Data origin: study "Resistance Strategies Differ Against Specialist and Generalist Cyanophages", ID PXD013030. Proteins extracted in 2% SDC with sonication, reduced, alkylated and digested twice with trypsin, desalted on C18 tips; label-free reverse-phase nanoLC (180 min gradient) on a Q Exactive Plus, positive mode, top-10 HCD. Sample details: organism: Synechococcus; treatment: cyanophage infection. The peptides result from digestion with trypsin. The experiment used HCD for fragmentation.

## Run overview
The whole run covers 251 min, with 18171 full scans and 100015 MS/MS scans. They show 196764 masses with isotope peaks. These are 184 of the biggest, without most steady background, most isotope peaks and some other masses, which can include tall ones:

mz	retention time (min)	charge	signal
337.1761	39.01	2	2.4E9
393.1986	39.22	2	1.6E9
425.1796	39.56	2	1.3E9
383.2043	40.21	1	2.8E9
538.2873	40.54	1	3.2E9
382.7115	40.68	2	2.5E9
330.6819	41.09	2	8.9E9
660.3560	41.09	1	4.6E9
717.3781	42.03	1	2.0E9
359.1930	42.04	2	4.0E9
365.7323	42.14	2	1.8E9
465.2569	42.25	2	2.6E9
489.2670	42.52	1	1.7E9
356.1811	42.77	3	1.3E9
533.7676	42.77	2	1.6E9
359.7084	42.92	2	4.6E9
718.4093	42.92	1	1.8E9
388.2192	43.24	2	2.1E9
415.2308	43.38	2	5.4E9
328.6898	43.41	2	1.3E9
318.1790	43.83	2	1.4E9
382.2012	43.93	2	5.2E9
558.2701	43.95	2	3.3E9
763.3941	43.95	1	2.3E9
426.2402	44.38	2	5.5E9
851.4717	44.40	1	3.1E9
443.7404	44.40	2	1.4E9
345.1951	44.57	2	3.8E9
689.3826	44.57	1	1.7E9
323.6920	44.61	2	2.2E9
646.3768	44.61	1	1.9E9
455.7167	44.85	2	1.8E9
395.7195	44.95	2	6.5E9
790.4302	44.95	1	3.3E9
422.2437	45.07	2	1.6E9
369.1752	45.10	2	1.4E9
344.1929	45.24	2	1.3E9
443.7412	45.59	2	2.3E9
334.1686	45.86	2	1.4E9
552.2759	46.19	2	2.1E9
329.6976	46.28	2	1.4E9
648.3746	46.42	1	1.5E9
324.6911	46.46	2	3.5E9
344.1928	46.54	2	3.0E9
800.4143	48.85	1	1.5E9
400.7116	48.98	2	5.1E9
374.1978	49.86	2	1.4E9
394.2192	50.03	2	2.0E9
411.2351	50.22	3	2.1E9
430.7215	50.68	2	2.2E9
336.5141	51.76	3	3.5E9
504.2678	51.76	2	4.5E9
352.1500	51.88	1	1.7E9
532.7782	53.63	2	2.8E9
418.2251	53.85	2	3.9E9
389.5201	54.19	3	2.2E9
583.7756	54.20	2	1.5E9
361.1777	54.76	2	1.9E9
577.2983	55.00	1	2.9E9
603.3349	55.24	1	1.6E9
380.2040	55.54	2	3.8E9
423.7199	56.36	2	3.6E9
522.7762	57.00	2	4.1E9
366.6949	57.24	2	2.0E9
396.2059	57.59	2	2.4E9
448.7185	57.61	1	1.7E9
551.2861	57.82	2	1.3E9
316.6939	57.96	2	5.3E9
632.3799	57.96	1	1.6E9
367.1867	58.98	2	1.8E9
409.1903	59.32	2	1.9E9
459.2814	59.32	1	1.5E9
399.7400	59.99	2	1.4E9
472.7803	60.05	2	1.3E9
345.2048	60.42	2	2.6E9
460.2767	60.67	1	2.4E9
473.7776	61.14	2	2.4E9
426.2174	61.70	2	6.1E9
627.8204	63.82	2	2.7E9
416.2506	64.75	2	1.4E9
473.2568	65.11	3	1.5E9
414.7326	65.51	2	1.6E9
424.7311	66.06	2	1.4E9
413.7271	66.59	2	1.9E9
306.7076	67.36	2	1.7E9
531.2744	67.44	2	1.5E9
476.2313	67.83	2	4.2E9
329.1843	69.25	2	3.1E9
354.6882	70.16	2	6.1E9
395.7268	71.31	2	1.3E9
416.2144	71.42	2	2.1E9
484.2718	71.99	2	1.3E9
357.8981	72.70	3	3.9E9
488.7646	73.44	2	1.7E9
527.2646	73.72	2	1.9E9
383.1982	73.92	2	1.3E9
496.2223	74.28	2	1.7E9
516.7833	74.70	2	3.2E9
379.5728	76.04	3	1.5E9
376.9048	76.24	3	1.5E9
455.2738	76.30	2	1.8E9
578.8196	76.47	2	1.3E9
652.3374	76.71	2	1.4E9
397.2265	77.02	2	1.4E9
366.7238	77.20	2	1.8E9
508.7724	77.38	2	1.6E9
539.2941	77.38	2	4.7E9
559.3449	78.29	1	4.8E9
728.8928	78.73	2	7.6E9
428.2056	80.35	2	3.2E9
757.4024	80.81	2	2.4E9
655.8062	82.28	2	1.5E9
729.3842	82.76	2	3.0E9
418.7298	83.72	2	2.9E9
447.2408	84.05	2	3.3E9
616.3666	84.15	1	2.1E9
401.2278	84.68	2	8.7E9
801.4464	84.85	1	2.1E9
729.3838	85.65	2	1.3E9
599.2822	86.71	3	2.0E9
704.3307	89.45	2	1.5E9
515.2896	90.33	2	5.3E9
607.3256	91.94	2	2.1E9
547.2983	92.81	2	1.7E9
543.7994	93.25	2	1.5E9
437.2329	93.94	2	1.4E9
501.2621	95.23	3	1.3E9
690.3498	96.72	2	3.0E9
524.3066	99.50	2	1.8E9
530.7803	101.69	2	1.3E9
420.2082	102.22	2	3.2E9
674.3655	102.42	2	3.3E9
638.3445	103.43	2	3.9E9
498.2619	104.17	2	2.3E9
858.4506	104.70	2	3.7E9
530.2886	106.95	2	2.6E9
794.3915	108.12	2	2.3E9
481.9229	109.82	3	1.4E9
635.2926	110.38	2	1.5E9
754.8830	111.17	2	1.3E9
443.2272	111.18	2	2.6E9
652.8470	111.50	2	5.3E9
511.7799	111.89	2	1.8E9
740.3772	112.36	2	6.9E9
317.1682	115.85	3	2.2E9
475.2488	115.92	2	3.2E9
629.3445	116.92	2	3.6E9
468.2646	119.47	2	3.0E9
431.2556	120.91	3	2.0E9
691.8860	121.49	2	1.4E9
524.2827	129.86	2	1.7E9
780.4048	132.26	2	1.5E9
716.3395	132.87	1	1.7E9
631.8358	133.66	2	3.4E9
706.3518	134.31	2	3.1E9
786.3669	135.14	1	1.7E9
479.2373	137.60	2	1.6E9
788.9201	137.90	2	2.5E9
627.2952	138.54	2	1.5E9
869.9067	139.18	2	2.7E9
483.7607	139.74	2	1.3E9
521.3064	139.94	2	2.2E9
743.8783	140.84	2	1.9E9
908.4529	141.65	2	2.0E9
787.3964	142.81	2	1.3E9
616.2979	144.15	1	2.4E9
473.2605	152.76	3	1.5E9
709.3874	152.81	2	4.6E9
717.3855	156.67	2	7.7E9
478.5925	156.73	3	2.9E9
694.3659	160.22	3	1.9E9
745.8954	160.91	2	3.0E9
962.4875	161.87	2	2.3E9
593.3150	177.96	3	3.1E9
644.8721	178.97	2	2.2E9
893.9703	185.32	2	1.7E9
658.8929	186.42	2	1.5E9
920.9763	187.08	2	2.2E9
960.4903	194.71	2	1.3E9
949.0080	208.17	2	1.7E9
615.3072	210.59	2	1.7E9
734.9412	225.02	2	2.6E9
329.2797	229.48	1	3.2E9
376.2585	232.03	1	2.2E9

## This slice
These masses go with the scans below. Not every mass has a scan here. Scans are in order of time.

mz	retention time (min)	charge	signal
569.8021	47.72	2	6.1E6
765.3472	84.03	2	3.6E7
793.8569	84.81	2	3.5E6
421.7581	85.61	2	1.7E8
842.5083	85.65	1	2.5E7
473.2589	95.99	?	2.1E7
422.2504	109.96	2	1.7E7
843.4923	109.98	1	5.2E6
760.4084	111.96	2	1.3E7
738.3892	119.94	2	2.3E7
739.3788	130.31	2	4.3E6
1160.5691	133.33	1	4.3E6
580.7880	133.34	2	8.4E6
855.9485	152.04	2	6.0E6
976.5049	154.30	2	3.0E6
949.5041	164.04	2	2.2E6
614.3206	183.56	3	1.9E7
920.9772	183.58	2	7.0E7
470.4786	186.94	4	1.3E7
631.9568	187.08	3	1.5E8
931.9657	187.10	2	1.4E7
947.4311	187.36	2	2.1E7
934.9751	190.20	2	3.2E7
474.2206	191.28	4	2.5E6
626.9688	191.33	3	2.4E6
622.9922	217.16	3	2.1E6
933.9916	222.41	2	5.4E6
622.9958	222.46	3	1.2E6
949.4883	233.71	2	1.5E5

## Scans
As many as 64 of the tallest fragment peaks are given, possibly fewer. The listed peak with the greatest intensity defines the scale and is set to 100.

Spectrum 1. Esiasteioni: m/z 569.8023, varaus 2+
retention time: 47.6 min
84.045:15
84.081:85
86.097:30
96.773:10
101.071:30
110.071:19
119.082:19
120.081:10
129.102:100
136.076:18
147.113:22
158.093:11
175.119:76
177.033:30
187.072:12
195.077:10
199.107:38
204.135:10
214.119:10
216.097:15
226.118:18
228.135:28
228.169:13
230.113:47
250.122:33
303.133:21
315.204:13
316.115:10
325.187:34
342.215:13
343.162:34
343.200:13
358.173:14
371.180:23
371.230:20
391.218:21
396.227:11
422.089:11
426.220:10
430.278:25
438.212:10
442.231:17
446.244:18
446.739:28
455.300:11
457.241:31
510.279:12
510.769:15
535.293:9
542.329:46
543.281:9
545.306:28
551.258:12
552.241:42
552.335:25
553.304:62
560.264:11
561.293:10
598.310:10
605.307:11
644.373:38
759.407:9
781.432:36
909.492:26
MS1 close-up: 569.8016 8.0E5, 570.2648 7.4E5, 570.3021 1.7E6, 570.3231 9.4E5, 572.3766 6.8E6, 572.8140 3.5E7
Identified fragments: 175.119: y1 +R | 430.278: y4 +GVV | 545.306: y5 +N(deam) | 644.373: y6 +V | 781.432: y7 +H | 391.218: y7²⁺ | 909.492: y8 +Q | 230.113: b2 +TQ | 358.173: b3 +Q | 158.093: y1-NH3 | 446.739: y8-NH3²⁺ | 510.769: y9-NH3²⁺ | 561.293: p-NH3²⁺ | 84.045: imm. Q-NH3 | 101.071: imm. Q | 110.071: imm. H
Likeliest peptide: TQQHVN(deam)GVVR
P(correct): 0.99

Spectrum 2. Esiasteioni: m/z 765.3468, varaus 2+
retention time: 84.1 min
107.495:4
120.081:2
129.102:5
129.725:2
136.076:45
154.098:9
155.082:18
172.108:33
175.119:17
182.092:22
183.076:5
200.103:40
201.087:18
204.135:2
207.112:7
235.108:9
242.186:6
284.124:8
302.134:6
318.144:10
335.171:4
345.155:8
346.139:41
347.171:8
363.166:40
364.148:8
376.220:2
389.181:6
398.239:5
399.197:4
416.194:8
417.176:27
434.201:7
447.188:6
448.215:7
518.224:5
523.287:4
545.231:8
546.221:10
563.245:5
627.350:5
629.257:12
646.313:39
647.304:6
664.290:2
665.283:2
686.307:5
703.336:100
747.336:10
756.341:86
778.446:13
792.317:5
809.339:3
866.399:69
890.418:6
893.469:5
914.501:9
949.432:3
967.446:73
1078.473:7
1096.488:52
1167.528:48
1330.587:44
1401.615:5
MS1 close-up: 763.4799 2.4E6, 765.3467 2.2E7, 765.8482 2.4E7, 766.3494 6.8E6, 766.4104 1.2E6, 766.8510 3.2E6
Identified fragments: 175.119: y1 +R | 448.215: y4 +TGD | 646.313: y6 +PT | 703.336: y7 +G | 866.399: y8 +Y | 967.446: y9 +T | 1096.488: y10 +E | 1167.528: y11 +A | 1330.587: y12 +Y | 1401.615: y13 +A | 200.103: b2 +QA | 363.166: b3 +Y | 434.201: b4 +A | 563.245: b5 +E | 664.290: b6 +T | 686.307: y7-NH3 | 949.432: y9-H2O | 1078.473: y10-H2O | 182.092: b2-H2O | 183.076: b2-NH3 | 345.155: b3-H2O | 346.139: b3-NH3 | 416.194: b4-H2O | 417.176: b4-NH3 | 545.231: b5-H2O | 546.221: b5-NH3 | 809.339: b7-H2O | 172.108: a2 | 335.171: a3 | 756.341: p-H2O²⁺ | 155.082: internal-GP | 201.087: internal-AE | 207.112: internal-AY-CO | 235.108: internal-AY | 284.124: internal-AET-H2O | 302.134: internal-AET | 318.144: internal-YGP | 364.148: internal-YAE | 136.076: imm. Y
Likeliest peptide: QAYAETYGPTTGDR
P(correct): 0.99

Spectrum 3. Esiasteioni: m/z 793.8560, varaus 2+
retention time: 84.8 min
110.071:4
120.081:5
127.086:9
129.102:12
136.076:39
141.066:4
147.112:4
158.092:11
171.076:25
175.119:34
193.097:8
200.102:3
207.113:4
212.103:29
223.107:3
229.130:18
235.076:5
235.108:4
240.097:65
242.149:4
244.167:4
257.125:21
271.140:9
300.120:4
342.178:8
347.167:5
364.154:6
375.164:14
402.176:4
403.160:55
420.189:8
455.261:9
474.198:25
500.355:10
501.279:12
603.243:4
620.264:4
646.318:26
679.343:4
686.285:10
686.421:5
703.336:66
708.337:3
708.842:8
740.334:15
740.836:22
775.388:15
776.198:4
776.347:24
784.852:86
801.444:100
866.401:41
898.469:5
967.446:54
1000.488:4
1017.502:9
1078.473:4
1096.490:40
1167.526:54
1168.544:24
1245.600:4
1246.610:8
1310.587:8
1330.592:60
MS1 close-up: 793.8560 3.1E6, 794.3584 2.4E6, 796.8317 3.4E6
Identified fragments: none
Likeliest peptide: unassigned

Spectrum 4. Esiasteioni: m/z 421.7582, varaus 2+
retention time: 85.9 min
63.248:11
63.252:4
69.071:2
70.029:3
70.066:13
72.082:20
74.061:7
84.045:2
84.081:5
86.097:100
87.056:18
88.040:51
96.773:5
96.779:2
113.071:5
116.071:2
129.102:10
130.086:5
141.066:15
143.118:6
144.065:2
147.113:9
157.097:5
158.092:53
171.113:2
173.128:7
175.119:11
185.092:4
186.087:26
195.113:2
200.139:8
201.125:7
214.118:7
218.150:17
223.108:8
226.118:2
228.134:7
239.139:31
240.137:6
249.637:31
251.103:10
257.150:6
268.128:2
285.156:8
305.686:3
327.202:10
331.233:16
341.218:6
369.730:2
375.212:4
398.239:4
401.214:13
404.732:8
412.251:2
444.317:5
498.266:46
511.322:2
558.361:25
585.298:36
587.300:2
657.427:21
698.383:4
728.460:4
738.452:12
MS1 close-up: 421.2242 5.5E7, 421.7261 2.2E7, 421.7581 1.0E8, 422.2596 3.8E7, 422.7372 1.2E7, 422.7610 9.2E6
Identified fragments: 147.113: y1 +K | 218.150: y2 +A | 331.233: y3 +L | 444.317: y4 +I | 558.361: y5 +N | 657.427: y6 +V | 728.460: y7 +A | 186.087: b2 +NA | 285.156: b3 +V | 129.102: y1-H2O | 130.086: y1-NH3 | 200.139: y2-H2O | 201.125: y2-NH3 | 268.128: b3-NH3 | 87.056: a1 | 158.092: a2 | 143.118: internal-AV-CO | 171.113: internal-AV | 214.118: internal-VN | 228.134: internal-NI | 327.202: internal-VNI | 341.218: internal-NIL | 398.239: internal-AVNI | 72.082: imm. V | 84.081: imm. K-NH3 | 86.097: imm. L/I
Likeliest peptide: NAVNILAK
P(correct): 0.99

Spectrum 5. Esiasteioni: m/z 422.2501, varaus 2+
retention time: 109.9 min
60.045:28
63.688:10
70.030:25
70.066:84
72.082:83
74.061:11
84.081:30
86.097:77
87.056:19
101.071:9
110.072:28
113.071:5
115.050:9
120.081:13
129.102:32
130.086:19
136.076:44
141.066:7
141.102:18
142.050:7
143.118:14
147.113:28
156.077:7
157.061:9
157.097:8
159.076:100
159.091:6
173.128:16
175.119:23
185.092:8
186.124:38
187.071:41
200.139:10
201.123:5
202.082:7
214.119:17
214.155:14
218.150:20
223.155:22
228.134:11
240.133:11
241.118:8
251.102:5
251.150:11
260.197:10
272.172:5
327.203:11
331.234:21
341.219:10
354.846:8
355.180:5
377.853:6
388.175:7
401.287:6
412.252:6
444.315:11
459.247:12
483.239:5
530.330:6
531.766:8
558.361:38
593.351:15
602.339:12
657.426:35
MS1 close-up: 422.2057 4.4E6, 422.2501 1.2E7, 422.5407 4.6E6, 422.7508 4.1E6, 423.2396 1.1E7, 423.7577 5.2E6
Compared with scan 4, this peptide measures about 0.98 Da heavier. Recurring here: that scan's y1, y2, y3, y4, y5 and y6. Moved by the same mass: scan 4's b2 to 187.071.
Identified fragments: 147.113: y1 +K | 218.150: y2 +A | 331.234: y3 +L | 444.315: y4 +I | 558.361: y5 +N | 657.426: y6 +V | 187.071: b2 +N(deam)A | 129.102: y1-H2O | 130.086: y1-NH3 | 200.139: y2-H2O | 201.123: y2-NH3 | 159.076: a2 | 327.203: internal-VNI | 341.219: internal-NIL | 412.252: internal-NILA | 72.082: imm. V | 84.081: imm. K-NH3 | 86.097: imm. L/I | 87.056: imm. N
Likeliest peptide: N(deam)AVNILAK
P(correct): 0.98

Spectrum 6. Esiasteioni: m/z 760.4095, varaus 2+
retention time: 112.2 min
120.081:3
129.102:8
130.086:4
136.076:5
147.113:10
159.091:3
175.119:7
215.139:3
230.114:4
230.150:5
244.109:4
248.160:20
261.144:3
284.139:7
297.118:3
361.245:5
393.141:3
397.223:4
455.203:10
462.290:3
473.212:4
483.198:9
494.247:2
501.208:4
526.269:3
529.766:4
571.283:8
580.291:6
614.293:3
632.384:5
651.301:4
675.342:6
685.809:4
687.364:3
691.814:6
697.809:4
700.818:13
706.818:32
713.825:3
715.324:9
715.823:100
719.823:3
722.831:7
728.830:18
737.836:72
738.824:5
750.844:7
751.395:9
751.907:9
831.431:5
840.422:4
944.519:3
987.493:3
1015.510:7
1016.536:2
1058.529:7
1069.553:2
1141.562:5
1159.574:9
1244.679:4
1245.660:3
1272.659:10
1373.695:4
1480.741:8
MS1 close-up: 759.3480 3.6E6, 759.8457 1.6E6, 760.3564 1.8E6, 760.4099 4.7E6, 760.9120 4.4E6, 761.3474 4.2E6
Identified fragments: 147.113: y1 +K | 248.160: y2 +T | 361.245: y3 +L | 462.290: y4 +T | 230.114: b2 +TQ | 840.422: b7 | 987.493: b8 +F | 494.247: b8²⁺ | 1058.529: b9 +A | 529.766: b9²⁺ | 1159.574: b10 +T | 580.291: b10²⁺ | 1272.659: b11 +L | 1373.695: b12 +T | 129.102: y1-H2O | 130.086: y1-NH3 | 230.150: y2-H2O | 1141.562: b10-H2O | 571.283: b10-H2O²⁺ | 120.081: imm. F
Likeliest peptide: TQVRPEEFATLTK
P(correct): 0.99

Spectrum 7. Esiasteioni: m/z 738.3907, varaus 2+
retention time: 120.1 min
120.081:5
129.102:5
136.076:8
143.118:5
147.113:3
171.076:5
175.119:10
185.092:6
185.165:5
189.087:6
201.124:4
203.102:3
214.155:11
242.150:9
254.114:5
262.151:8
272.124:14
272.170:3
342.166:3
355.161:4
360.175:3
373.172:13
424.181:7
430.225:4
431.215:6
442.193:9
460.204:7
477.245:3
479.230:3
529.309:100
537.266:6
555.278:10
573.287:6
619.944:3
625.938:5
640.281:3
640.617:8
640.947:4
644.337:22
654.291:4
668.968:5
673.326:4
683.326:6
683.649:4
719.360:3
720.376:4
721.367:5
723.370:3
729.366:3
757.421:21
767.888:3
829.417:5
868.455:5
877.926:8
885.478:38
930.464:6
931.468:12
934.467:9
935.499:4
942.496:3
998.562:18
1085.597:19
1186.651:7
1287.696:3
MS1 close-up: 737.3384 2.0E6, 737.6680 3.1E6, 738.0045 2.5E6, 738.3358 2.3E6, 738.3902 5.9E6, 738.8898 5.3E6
Identified fragments: 175.119: y1 +R | 262.151: y2 +S | 529.309: y5 +PGI | 644.337: y6 +D | 757.421: y7 +I | 885.478: y8 +Q | 998.562: y9 +L | 1085.597: y10 +S | 1186.651: y11 +T | 1287.696: y12 +T | 189.087: b2 +ST | 719.360: b7 | 868.455: y8-NH3 | 171.076: b2-H2O | 272.124: b3-H2O | 373.172: b4-H2O | 460.204: b5-H2O | 573.287: b6-H2O | 185.092: internal-TT-H2O | 201.124: internal-SL | 203.102: internal-TT | 214.155: internal-LQ-CO | 242.150: internal-LQ
Likeliest peptide: STTTSLQIDPGISR
P(correct): 0.99

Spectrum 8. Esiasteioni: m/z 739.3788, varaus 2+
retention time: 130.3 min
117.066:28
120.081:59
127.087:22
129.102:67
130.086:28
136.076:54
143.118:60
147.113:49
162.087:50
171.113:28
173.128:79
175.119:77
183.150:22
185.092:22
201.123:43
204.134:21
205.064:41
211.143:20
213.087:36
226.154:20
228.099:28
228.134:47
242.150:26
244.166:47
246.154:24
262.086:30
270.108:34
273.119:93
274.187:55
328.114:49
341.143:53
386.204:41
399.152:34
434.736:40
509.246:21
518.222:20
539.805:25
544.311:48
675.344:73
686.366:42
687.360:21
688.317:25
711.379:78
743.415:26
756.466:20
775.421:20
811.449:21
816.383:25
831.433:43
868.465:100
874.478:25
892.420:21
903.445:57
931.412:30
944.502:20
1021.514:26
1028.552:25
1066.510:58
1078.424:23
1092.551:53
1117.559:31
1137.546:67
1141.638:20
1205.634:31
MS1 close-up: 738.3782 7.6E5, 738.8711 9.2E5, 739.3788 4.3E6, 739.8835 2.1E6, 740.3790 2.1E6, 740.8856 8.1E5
Identified fragments: 175.119: y1 +R | 246.154: y2 +A | 743.415: y6 | 903.445: y7 +C(cam) | 1066.510: y8 +Y | 1137.546: y9 +A | 171.113: b2 +GI | 228.134: b3 +G | 143.118: a2 | 136.076: imm. Y
Likeliest peptide: GIGLAYC(cam)QQLQAR
P(correct): 0.90

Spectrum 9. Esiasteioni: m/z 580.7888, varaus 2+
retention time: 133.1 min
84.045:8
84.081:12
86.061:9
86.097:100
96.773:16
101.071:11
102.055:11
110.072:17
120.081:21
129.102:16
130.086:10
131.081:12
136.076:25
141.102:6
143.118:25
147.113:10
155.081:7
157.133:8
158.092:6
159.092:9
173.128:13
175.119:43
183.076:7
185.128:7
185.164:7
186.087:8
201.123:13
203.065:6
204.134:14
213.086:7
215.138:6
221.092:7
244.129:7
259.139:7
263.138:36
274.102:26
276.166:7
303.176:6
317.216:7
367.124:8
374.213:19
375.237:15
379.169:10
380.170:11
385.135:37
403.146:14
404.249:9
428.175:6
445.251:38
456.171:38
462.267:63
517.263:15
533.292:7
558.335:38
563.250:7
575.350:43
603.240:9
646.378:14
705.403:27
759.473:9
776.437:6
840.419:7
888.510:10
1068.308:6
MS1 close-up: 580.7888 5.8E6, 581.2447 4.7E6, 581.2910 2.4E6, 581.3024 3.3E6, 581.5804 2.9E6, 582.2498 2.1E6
Identified fragments: 175.119: y1 +R | 303.176: y2 +Q | 374.213: y3 +A | 445.251: y4 +A | 558.335: y5 +L | 705.403: y6 +F | 776.437: y7 +A | 183.076: b2 +(pyro)-QA | 385.135: b4 +SD | 456.171: b5 +A | 603.240: b6 +F | 158.092: y1-NH3 | 367.124: b4-H2O | 84.045: a1 | 155.081: a2 | 428.175: a5 | 157.133: internal-LA-CO | 185.128: internal-LA | 203.065: internal-SD | 274.102: internal-ASD | 86.097: imm. L/I | 101.071: imm. Q | 120.081: imm. F
Likeliest peptide: (pyro)-QASDAFLAAQR
P(correct): 0.99

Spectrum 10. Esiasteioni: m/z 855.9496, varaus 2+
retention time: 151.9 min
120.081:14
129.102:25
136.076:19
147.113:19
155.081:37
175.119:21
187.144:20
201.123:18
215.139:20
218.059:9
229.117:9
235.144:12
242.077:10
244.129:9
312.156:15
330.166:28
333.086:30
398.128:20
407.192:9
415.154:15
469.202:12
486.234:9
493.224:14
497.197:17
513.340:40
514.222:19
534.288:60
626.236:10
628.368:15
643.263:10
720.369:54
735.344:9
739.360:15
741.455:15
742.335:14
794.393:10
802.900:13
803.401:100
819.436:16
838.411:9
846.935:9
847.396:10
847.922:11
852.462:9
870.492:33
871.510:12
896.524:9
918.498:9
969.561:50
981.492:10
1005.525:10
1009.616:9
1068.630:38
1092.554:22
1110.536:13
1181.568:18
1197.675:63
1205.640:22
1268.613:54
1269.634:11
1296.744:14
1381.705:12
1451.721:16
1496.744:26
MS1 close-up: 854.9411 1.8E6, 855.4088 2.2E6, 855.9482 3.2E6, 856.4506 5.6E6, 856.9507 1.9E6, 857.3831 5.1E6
Identified fragments: 147.113: y1 +K | 513.340: y5 | 628.368: y6 +D | 741.455: y7 +L | 870.492: y8 +E | 969.561: y9 +V | 1068.630: y10 +V | 1197.675: y11 +E | 1296.744: y12 +V | 415.154: b5 | 514.222: b6 +V | 643.263: b7 +E | 742.335: b8 +V | 129.102: y1-H2O | 398.128: b5-NH3 | 497.197: b6-NH3 | 626.236: b7-NH3 | 486.234: a6 | 846.935: p-H2O²⁺
Likeliest peptide: ADGGNVEVVELDGPIVK
P(correct): 0.99

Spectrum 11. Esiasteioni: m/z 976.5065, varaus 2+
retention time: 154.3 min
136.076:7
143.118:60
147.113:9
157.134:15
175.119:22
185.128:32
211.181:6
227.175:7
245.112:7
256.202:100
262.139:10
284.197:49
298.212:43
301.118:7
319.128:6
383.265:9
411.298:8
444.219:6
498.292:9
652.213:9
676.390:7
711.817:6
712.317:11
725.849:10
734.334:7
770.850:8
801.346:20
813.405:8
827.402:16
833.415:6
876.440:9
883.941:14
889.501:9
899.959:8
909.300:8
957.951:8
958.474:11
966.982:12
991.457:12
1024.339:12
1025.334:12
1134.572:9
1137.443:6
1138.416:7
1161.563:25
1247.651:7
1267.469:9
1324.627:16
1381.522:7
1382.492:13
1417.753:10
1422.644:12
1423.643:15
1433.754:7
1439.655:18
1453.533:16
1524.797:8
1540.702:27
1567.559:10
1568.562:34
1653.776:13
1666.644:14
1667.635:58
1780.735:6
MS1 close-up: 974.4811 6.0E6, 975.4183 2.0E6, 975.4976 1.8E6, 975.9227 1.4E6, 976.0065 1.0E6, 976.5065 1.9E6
Identified fragments: 147.113: y1 +K | 262.139: y2 +D | 876.440: y7 | 991.457: y8 +D | 1161.563: y10 +GI | 1324.627: y11 +Y | 1439.655: y12 +D | 1540.702: y13 +T | 770.850: y13²⁺ | 1653.776: y14 +L | 827.402: y14²⁺ | 883.941: y15²⁺ +I | 185.128: b2 +AL | 298.212: b3 +I | 411.298: b4 +L | 245.112: y2-NH3 | 711.817: y12-NH3²⁺ | 157.134: a2 | 136.076: imm. Y | 712.317: y12-NH3²⁺ 13C
Likeliest peptide: ALILTDYGIDEEKDIDK selected as M+1
P(correct): 0.99

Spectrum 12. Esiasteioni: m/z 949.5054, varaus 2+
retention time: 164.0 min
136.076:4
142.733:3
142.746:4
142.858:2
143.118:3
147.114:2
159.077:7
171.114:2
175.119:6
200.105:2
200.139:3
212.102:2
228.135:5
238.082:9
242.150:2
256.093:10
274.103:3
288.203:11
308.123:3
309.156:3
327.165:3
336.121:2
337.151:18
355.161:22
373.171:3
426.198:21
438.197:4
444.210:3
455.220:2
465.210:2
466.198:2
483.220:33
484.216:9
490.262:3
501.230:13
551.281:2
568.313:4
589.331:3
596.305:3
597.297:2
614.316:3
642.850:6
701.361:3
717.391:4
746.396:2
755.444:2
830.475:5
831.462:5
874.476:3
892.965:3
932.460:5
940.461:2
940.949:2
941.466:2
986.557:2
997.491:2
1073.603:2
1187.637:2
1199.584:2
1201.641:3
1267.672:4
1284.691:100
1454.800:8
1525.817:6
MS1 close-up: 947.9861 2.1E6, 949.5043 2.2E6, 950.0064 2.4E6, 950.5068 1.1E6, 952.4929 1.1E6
Identified fragments: 175.119: y1 +R | 288.203: y2 +L | 490.262: y4 +SD | 589.331: y5 +V | 717.391: y6 +Q | 830.475: y7 +I | 986.557: y9 +GV | 1073.603: y10 +S | 1187.637: y11 +N | 1284.691: y12 +P | 642.850: y12²⁺ | 1454.800: y14 +GI | 274.103: b2 +(cam)-ES | 373.171: b3 +V | 444.210: b4 +A | 501.230: b5 +G | 614.316: b6 +I | 1267.672: y12-NH3 | 256.093: b2-H2O | 355.161: b3-H2O | 426.198: b4-H2O | 483.220: b5-H2O | 596.305: b6-H2O | 159.077: a1 | 143.118: internal-VA-CO | 171.114: internal-VA | 200.139: internal-QV-CO | 212.102: internal-PN | 228.135: internal-QV | 242.150: internal-IQ | 568.313: internal-PNSGVI
Likeliest peptide: (cam)-ESVAGIPNSGVIQVSDLR
P(correct): 0.40
Lower-ranked matches: E(cam)SVAGIPNSGVIQVSDLR (0.30)
The site of the modification is ambiguous.

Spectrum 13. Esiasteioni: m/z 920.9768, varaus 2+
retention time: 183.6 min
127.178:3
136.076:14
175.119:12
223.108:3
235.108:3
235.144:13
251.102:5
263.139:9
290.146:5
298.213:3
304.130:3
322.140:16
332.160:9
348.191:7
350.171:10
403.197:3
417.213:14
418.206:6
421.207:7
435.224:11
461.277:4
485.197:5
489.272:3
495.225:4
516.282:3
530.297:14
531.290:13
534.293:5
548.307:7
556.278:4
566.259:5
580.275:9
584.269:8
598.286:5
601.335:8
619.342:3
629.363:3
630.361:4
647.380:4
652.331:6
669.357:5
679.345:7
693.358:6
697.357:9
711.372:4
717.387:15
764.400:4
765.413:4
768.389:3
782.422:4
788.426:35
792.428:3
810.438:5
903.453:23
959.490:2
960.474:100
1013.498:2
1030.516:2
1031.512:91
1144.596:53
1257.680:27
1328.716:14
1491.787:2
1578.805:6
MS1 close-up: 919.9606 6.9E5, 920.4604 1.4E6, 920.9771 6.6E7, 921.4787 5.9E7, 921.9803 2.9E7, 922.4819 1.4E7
Identified fragments: 175.119: y1 +R | 290.146: y2 +D | 418.206: y3 +Q | 531.290: y4 +L | 630.361: y5 +V | 717.387: y6 +S | 788.426: y7 +A | 903.453: y8 +D | 960.474: y9 +G | 1031.512: y10 +A | 1144.596: y11 +L | 1257.680: y12 +L | 1328.716: y13 +A | 1491.787: y14 +Y | 1578.805: y15 +S | 263.139: b2 +YV | 350.171: b3 +S | 584.269: b5 +YA | 697.357: b6 +L | 810.438: b7 +L | 1013.498: y10-H2O | 332.160: b3-H2O | 495.225: b4-H2O | 566.259: b5-H2O | 679.345: b6-H2O | 792.428: b7-H2O | 235.144: a2 | 556.278: a5 | 669.357: a6 | 223.108: internal-SY-CO | 235.108: internal-YA | 251.102: internal-SY | 298.213: internal-ALL | 304.130: internal-SYA-H2O | 322.140: internal-SYA | 348.191: internal-YAL | 421.207: internal-VSYA | 435.224: internal-SYAL | 461.277: internal-YALL | 136.076: imm. Y
Likeliest peptide: YVSYALLAGDASVLQDR
P(correct): 0.99

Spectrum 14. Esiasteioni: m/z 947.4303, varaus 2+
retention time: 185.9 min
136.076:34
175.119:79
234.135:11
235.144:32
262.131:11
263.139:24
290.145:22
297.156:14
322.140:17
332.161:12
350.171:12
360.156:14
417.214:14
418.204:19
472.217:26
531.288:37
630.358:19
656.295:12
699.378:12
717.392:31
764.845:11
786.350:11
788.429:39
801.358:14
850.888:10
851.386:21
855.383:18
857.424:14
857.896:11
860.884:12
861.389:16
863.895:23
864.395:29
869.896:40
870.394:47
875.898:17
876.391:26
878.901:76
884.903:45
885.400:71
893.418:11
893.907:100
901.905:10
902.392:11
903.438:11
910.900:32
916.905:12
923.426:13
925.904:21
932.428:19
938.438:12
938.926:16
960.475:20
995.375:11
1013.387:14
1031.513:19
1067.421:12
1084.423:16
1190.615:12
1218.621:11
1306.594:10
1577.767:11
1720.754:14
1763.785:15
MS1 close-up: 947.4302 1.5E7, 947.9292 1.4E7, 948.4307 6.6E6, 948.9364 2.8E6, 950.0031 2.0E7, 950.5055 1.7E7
Compared with scan 13, this peptide measures about 52.91 Da heavier. Shared peaks include scan 13's b3, y1, y2, y3, y4, y5, y6 and y7. Moved by the same mass: scan 13's y9 to 1013.387, y10 to 1084.423.
Identified fragments: 175.119: y1 +R | 290.145: y2 +D | 418.204: y3 +Q | 531.288: y4 +L | 630.358: y5 +V | 717.392: y6 +S | 788.429: y7 +A | 1013.387: y9 +GD(fe) | 1084.423: y10 +A | 263.139: b2 +YV | 350.171: b3 +S | 699.378: y6-H2O | 995.375: y9-H2O | 332.161: b3-H2O | 235.144: a2 | 938.926: p-NH3²⁺ | 322.140: internal-SYA | 136.076: imm. Y
Likeliest peptide: YVSYALLAGDASVLQDR and an iron(III) ion in place of three protons (+52.911 Da), position not fixed by the fragments
P(correct): 0.90

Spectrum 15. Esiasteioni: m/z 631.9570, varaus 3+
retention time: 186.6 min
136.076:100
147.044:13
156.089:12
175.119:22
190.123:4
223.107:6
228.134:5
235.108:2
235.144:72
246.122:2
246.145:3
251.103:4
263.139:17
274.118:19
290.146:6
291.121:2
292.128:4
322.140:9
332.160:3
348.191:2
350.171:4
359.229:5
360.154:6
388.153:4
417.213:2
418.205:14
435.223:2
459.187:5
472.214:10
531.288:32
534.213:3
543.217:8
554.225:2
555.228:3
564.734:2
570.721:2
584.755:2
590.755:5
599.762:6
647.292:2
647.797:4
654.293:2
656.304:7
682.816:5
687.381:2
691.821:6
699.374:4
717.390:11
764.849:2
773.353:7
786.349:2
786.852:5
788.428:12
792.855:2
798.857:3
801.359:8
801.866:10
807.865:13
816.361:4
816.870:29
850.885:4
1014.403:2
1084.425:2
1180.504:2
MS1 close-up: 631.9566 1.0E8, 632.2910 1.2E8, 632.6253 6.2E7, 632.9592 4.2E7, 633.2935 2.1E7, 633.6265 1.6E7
The same neutral mass as scan 14, in a different charge state. Recurring here: scan 14's b3, y1, y2, y3, y4, y6, y7 and y10.
Identified fragments: 175.119: y1 +R | 290.146: y2 +D | 418.205: y3 +Q | 531.288: y4 +L | 717.390: y6 +SV | 788.428: y7 +A | 1084.425: y10 +AGD(fe) | 816.361: y15²⁺ | 263.139: b2 +YV | 350.171: b3 +S | 699.374: y6-H2O | 647.292: y12-NH3²⁺ | 332.160: b3-H2O | 235.144: a2 | 223.107: internal-SY-CO | 235.108: internal-YA | 251.103: internal-SY | 322.140: internal-SYA | 348.191: internal-YAL | 435.223: internal-SYAL | 136.076: imm. Y
Likeliest peptide: YVSYALLAGDASVLQDR with an iron(III) ion in place of three protons (+52.911 Da); the site is not settled
P(correct): 0.90

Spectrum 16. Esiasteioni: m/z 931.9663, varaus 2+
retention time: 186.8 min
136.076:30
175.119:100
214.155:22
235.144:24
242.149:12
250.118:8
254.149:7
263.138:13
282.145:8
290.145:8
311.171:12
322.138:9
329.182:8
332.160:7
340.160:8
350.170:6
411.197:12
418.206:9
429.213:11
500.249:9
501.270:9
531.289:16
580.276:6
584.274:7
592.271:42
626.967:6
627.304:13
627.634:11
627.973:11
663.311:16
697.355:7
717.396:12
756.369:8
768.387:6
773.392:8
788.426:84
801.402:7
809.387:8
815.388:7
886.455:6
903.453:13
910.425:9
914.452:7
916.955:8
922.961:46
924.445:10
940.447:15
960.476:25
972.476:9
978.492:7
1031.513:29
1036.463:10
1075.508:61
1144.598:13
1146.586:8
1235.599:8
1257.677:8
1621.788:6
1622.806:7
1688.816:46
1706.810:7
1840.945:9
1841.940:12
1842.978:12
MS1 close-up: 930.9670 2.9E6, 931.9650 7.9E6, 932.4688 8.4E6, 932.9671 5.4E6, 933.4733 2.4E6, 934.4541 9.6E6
Identified fragments: none
Likeliest peptide: none found

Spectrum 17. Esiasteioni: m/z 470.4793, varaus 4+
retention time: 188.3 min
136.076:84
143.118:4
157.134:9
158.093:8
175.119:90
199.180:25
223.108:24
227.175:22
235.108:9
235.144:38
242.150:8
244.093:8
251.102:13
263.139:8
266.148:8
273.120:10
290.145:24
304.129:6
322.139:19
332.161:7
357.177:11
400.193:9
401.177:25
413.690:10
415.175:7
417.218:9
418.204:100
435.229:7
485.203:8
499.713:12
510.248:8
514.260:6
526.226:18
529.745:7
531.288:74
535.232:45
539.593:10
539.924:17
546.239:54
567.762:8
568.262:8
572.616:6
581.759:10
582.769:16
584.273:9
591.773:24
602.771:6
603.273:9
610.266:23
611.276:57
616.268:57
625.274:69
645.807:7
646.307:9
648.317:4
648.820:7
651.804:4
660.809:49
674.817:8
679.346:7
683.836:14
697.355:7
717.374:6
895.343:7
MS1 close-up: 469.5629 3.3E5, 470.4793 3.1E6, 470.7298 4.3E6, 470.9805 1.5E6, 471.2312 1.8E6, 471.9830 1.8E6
Relative to scan 13, the neutral mass is about 37.95 Da heavier. Recurring here: scan 13's b2, b5, b6, y1, y2, y3 and y4.
Identified fragments: 175.119: y1 +R | 290.145: y2 +D | 418.204: y3 +Q | 531.288: y4 +L | 266.148: y4²⁺ | 499.713: y9²⁺ | 535.232: y10²⁺ +A | 591.773: y11²⁺ +L | 648.317: y12²⁺ +L | 683.836: y13²⁺ +A | 263.139: b2 +YV | 584.273: b5 +SYA | 697.355: b6 +L | 158.093: y1-NH3 | 273.120: y2-NH3 | 400.193: y3-H2O | 401.177: y3-NH3 | 514.260: y4-NH3 | 526.226: y10-H2O²⁺ | 582.769: y11-H2O²⁺ | 332.161: b3-H2O | 679.346: b6-H2O | 235.144: a2 | 199.180: internal-LL-CO | 223.108: internal-SY-CO | 227.175: internal-LL | 235.108: internal-YA | 242.150: internal-LQ | 244.093: internal-QD | 251.102: internal-SY | 304.129: internal-SYA-H2O | 322.139: internal-SYA | 357.177: internal-LQD | 136.076: imm. Y
Likeliest peptide: YVSYALLAGDASVLQDR plus a calcium ion in place of two protons (+37.947 Da), site not determined
P(correct): 0.90

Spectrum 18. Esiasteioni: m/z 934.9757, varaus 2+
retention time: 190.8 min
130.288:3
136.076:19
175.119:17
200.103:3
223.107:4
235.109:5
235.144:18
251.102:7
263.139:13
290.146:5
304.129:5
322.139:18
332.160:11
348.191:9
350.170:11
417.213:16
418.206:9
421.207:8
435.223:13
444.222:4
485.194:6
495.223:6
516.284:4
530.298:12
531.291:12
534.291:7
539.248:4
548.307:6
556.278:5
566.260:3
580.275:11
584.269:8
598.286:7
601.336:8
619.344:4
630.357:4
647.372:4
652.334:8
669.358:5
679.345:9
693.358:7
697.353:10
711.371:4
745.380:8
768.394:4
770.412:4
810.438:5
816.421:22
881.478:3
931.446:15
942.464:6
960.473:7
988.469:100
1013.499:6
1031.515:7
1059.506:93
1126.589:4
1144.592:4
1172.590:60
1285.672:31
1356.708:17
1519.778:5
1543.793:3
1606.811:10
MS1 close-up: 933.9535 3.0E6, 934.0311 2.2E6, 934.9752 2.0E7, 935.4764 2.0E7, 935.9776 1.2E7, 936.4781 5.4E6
Relative to scan 13, the neutral mass is about 28.00 Da heavier. Shared peaks include that scan's b5, b6, b7, y1, y2, y3, y4 and y5. Shifted by that mass: that scan's y6 to 745.380, y7 to 816.421, y8 to 931.446, y9 to 988.469, y10 to 1059.506.
Identified fragments: 175.119: y1 +R | 290.146: y2 +D | 418.206: y3 +Q | 531.291: y4 +L | 630.357: y5 +V | 745.380: y6 +S(fo) | 816.421: y7 +A | 931.446: y8 +D | 988.469: y9 +G | 1059.506: y10 +A | 1172.590: y11 +L | 1285.672: y12 +L | 1356.708: y13 +A | 1519.778: y14 +Y | 1606.811: y15 +S | 263.139: b2 +YV | 350.170: b3 +S | 584.269: b5 +YA | 697.353: b6 +L | 810.438: b7 +L | 881.478: b8 +A | 332.160: b3-H2O | 495.223: b4-H2O | 566.260: b5-H2O | 679.345: b6-H2O | 235.144: a2 | 556.278: a5 | 669.358: a6 | 223.107: internal-SY-CO | 235.109: internal-YA | 251.102: internal-SY | 304.129: internal-SYA-H2O | 322.139: internal-SYA | 348.191: internal-YAL | 421.207: internal-VSYA | 435.223: internal-SYAL | 136.076: imm. Y
Likeliest peptide: YVSYALLAGDAS(fo)VLQDR
P(correct): 0.90

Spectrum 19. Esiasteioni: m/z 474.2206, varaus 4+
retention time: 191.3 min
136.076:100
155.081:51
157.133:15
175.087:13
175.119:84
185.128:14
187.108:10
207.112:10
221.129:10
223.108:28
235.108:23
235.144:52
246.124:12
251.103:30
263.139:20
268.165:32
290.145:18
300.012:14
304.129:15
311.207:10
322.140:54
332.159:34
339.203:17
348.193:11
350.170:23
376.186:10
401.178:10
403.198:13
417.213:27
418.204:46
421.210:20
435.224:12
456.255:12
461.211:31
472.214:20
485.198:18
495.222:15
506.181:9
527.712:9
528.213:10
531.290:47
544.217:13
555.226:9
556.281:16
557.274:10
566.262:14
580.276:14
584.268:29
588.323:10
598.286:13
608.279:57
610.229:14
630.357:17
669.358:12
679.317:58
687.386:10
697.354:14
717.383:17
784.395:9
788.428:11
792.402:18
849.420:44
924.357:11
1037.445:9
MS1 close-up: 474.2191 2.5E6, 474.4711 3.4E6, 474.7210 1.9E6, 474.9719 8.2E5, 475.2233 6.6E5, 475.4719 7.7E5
The same neutral mass as scan 15, in a different charge state, but 5 min later. Shared peaks include that scan's b2, b3, y1, y2, y3, y4, y6 and y7.
Identified fragments: 175.119: y1 +R | 290.145: y2 +D | 418.204: y3 +Q | 531.290: y4 +L | 630.357: y5 +V | 717.383: y6 +S | 788.428: y7 +A | 263.139: b2 +YV | 350.170: b3 +S | 584.268: b5 +YA | 697.354: b6 +L | 401.178: y3-NH3 | 332.159: b3-H2O | 495.222: b4-H2O | 566.262: b5-H2O | 235.144: a2 | 669.358: a6 | 304.129: internal-SYA-H2O | 322.140: internal-SYA | 348.193: internal-YAL | 421.210: internal-VSYA | 435.224: internal-SYAL | 136.076: imm. Y
Likeliest peptide: YVSYALLAGDASVLQDR + an iron(III) ion in place of three protons (+52.911 Da) (site open)
P(correct): 0.90

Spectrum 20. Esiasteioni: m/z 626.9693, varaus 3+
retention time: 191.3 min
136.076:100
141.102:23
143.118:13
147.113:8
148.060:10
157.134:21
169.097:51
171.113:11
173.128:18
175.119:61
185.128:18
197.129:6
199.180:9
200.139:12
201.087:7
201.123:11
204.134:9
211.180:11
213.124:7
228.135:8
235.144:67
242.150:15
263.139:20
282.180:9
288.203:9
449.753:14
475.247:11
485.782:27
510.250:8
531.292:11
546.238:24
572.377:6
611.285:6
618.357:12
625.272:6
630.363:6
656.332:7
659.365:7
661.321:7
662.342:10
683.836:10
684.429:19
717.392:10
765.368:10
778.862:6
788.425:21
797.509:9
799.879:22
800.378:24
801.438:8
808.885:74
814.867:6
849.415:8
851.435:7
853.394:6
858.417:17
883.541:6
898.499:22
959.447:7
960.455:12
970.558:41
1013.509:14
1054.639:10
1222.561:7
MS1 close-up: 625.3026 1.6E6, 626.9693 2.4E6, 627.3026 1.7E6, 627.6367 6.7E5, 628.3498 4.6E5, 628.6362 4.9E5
Same neutral mass as scan 17, in a different charge state, but 3 min later. Shared peaks include that scan's b2, y1, y4 and y13²⁺.
Identified fragments: 175.119: y1 +R | 531.292: y4 +LQD | 630.363: y5 +V | 717.392: y6 +S | 788.425: y7 +A | 683.836: y13²⁺ | 765.368: y14²⁺ +Y | 808.885: y15²⁺ +S | 858.417: y16²⁺ +V | 263.139: b2 +YV | 799.879: y15-H2O²⁺ | 800.378: y15-NH3²⁺ | 849.415: y16-H2O²⁺ | 235.144: a2 | 157.134: internal-AL-CO | 185.128: internal-AL | 242.150: internal-LQ | 136.076: imm. Y
Likeliest peptide: YVSYALLAGDASVLQDR with a calcium ion in place of two protons (+37.947 Da) (unlocalised)
P(correct): 0.90

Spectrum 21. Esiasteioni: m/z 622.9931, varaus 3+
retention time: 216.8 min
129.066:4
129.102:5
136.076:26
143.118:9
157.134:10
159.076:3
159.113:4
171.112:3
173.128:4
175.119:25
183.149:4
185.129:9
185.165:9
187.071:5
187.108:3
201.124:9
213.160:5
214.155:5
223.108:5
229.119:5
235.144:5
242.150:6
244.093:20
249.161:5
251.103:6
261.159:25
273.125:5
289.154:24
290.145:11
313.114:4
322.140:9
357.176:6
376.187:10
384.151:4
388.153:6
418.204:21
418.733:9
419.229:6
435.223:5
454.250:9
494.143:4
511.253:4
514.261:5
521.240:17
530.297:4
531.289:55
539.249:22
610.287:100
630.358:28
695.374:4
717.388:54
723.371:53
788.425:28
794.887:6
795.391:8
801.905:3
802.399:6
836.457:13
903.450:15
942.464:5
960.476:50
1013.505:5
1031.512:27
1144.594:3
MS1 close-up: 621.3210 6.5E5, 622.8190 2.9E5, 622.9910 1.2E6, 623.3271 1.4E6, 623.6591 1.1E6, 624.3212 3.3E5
Relative to scan 13, this peptide measures about 26.02 Da heavier. The peaks in common include that scan's y4, y5, y6, y7, y8, y9, y10 and y11. Shifted by that mass: that scan's b2 to 289.154, b3 to 376.187, b5 to 610.287, b6 to 723.371, b7 to 836.457.
Identified fragments: 175.119: y1 +R | 290.145: y2 +D | 418.204: y3 +Q | 531.289: y4 +L | 630.358: y5 +V | 717.388: y6 +S | 788.425: y7 +A | 903.450: y8 +D | 960.476: y9 +G | 1031.512: y10 +A | 1144.594: y11 +L | 289.154: b2 +(+26)-YV | 376.187: b3 +S | 539.249: b4 +Y | 610.287: b5 +A | 723.371: b6 +L | 836.457: b7 +L | 514.261: y4-NH3 | 942.464: y9-H2O | 1013.505: y10-H2O | 521.240: b4-H2O | 261.159: a2 | 511.253: a4 | 695.374: a6 | 129.066: internal-AG | 157.134: internal-AL-CO | 159.076: internal-AS | 159.113: internal-VS-CO | 185.129: internal-AL | 185.165: internal-VL-CO | 187.071: internal-DA | 187.108: internal-VS | 213.160: internal-VL | 214.155: internal-LQ-CO | 223.108: internal-SY-CO | 242.150: internal-LQ | 244.093: internal-QD | 251.103: internal-SY | 322.140: internal-SYA | 357.176: internal-LQD | 435.223: internal-SYAL | 136.076: imm. Y
Likeliest peptide: (+26)-YVSYALLAGDASVLQDR
P(correct): 0.85

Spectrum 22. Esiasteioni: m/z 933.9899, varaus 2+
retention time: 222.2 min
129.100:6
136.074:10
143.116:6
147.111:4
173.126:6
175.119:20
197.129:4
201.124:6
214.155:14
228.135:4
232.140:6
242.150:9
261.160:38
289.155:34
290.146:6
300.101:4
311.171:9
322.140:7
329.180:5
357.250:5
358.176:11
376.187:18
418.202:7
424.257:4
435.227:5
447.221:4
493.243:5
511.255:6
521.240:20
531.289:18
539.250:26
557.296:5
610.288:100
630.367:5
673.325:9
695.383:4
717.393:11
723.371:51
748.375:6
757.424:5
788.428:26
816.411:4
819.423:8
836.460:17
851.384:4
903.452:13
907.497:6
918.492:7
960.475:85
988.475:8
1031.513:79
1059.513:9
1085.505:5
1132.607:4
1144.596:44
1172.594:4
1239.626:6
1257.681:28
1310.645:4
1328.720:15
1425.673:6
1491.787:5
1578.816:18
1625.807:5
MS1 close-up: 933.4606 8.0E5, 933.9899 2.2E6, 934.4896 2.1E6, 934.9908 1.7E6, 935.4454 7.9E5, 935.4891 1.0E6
The same neutral mass as scan 21, in a different charge state, but 5 min later. Recurring here: scan 21's y3, y4, y6, y7, y8, y9, y10 and y11.
Identified fragments: 175.119: y1 +R | 290.146: y2 +D | 418.202: y3 +Q | 531.289: y4 +L | 717.393: y6 +SV | 788.428: y7 +A | 903.452: y8 +D | 960.475: y9 +G | 1031.513: y10 +A | 1144.596: y11 +L | 1257.681: y12 +L | 1328.720: y13 +A | 1491.787: y14 +Y | 1578.816: y15 +S | 289.155: b2 +(+26)-YV | 376.187: b3 +S | 539.250: b4 +Y | 610.288: b5 +A | 723.371: b6 +L | 836.460: b7 +L | 907.497: b8 +A | 358.176: b3-H2O | 521.240: b4-H2O | 261.160: a2 | 511.255: a4 | 214.155: internal-LQ-CO | 242.150: internal-LQ | 322.140: internal-SYA | 435.227: internal-SYAL | 136.074: imm. Y
Likeliest peptide: (+26)-YVSYALLAGDASVLQDR
P(correct): 0.90

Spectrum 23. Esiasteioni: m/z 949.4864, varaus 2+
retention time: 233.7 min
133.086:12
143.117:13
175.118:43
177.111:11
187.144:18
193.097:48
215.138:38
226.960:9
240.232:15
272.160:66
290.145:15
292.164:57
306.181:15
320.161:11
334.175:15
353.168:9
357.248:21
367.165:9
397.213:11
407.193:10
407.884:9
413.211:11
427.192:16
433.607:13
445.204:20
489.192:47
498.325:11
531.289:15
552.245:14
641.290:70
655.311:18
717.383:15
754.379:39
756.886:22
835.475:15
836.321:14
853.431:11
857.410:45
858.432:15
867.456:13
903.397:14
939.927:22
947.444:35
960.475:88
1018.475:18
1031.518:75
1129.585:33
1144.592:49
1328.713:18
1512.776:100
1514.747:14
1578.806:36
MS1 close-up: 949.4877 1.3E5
Relative to scan 13, the neutral mass is about 57.02 Da heavier. Shared peaks include scan 13's y2, y4, y6, y9, y10, y11, y13 and y15. Shifted by that mass: that scan's b2 to 320.161, b3 to 407.193, b5 to 641.290, b6 to 754.379, b7 to 867.456.
Identified fragments: 175.118: y1 +R | 290.145: y2 +D | 531.289: y4 +LQ | 717.383: y6 +SV | 960.475: y9 +GDA | 1031.518: y10 +A | 1144.592: y11 +L | 1328.713: y13 +AL | 1578.806: y15 +SY | 320.161: b2 +(cam)-YV | 407.193: b3 +S | 641.290: b5 +YA | 754.379: b6 +L | 867.456: b7 +L | 552.245: b4-H2O | 193.097: a1 | 292.164: a2
Likeliest peptide: (cam)-YVSYALLAGDASVLQDR
P(correct): 0.70

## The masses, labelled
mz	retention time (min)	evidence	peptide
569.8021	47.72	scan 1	TQQHVN(deam)GVVR
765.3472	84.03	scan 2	QAYAETYGPTTGDR
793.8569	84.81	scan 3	no label
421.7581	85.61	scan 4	NAVNILAK
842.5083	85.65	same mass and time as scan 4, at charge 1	NAVNILAK
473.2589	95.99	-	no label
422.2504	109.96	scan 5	N(deam)AVNILAK
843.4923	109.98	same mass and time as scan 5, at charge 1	N(deam)AVNILAK
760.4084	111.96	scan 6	TQVRPEEFATLTK
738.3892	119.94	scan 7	STTTSLQIDPGISR
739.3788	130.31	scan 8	GIGLAYC(cam)QQLQAR
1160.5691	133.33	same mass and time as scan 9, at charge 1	(pyro)-QASDAFLAAQR
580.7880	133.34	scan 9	(pyro)-QASDAFLAAQR
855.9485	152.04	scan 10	ADGGNVEVVELDGPIVK
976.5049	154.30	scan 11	ALILTDYGIDEEKDIDK selected as M+1
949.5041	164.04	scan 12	(cam)-ESVAGIPNSGVIQVSDLR (only a guess)
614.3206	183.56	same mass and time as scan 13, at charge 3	YVSYALLAGDASVLQDR
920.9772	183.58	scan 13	YVSYALLAGDASVLQDR
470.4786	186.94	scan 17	YVSYALLAGDASVLQDR and a calcium ion in place of two protons (+37.947 Da), position not fixed by the fragments
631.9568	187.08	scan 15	YVSYALLAGDASVLQDR + an iron(III) ion in place of three protons (+52.911 Da) (site open)
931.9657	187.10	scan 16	no label
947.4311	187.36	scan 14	YVSYALLAGDASVLQDR plus an iron(III) ion in place of three protons (+52.911 Da), site not determined
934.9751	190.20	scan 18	YVSYALLAGDAS(fo)VLQDR
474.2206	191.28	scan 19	YVSYALLAGDASVLQDR with an iron(III) ion in place of three protons (+52.911 Da) (unlocalised)
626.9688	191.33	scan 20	YVSYALLAGDASVLQDR with a calcium ion in place of two protons (+37.947 Da); the site is not settled
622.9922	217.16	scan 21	(+26)-YVSYALLAGDASVLQDR
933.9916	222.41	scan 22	(+26)-YVSYALLAGDASVLQDR
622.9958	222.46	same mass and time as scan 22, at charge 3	(+26)-YVSYALLAGDASVLQDR
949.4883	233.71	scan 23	(cam)-YVSYALLAGDASVLQDR (uncertain)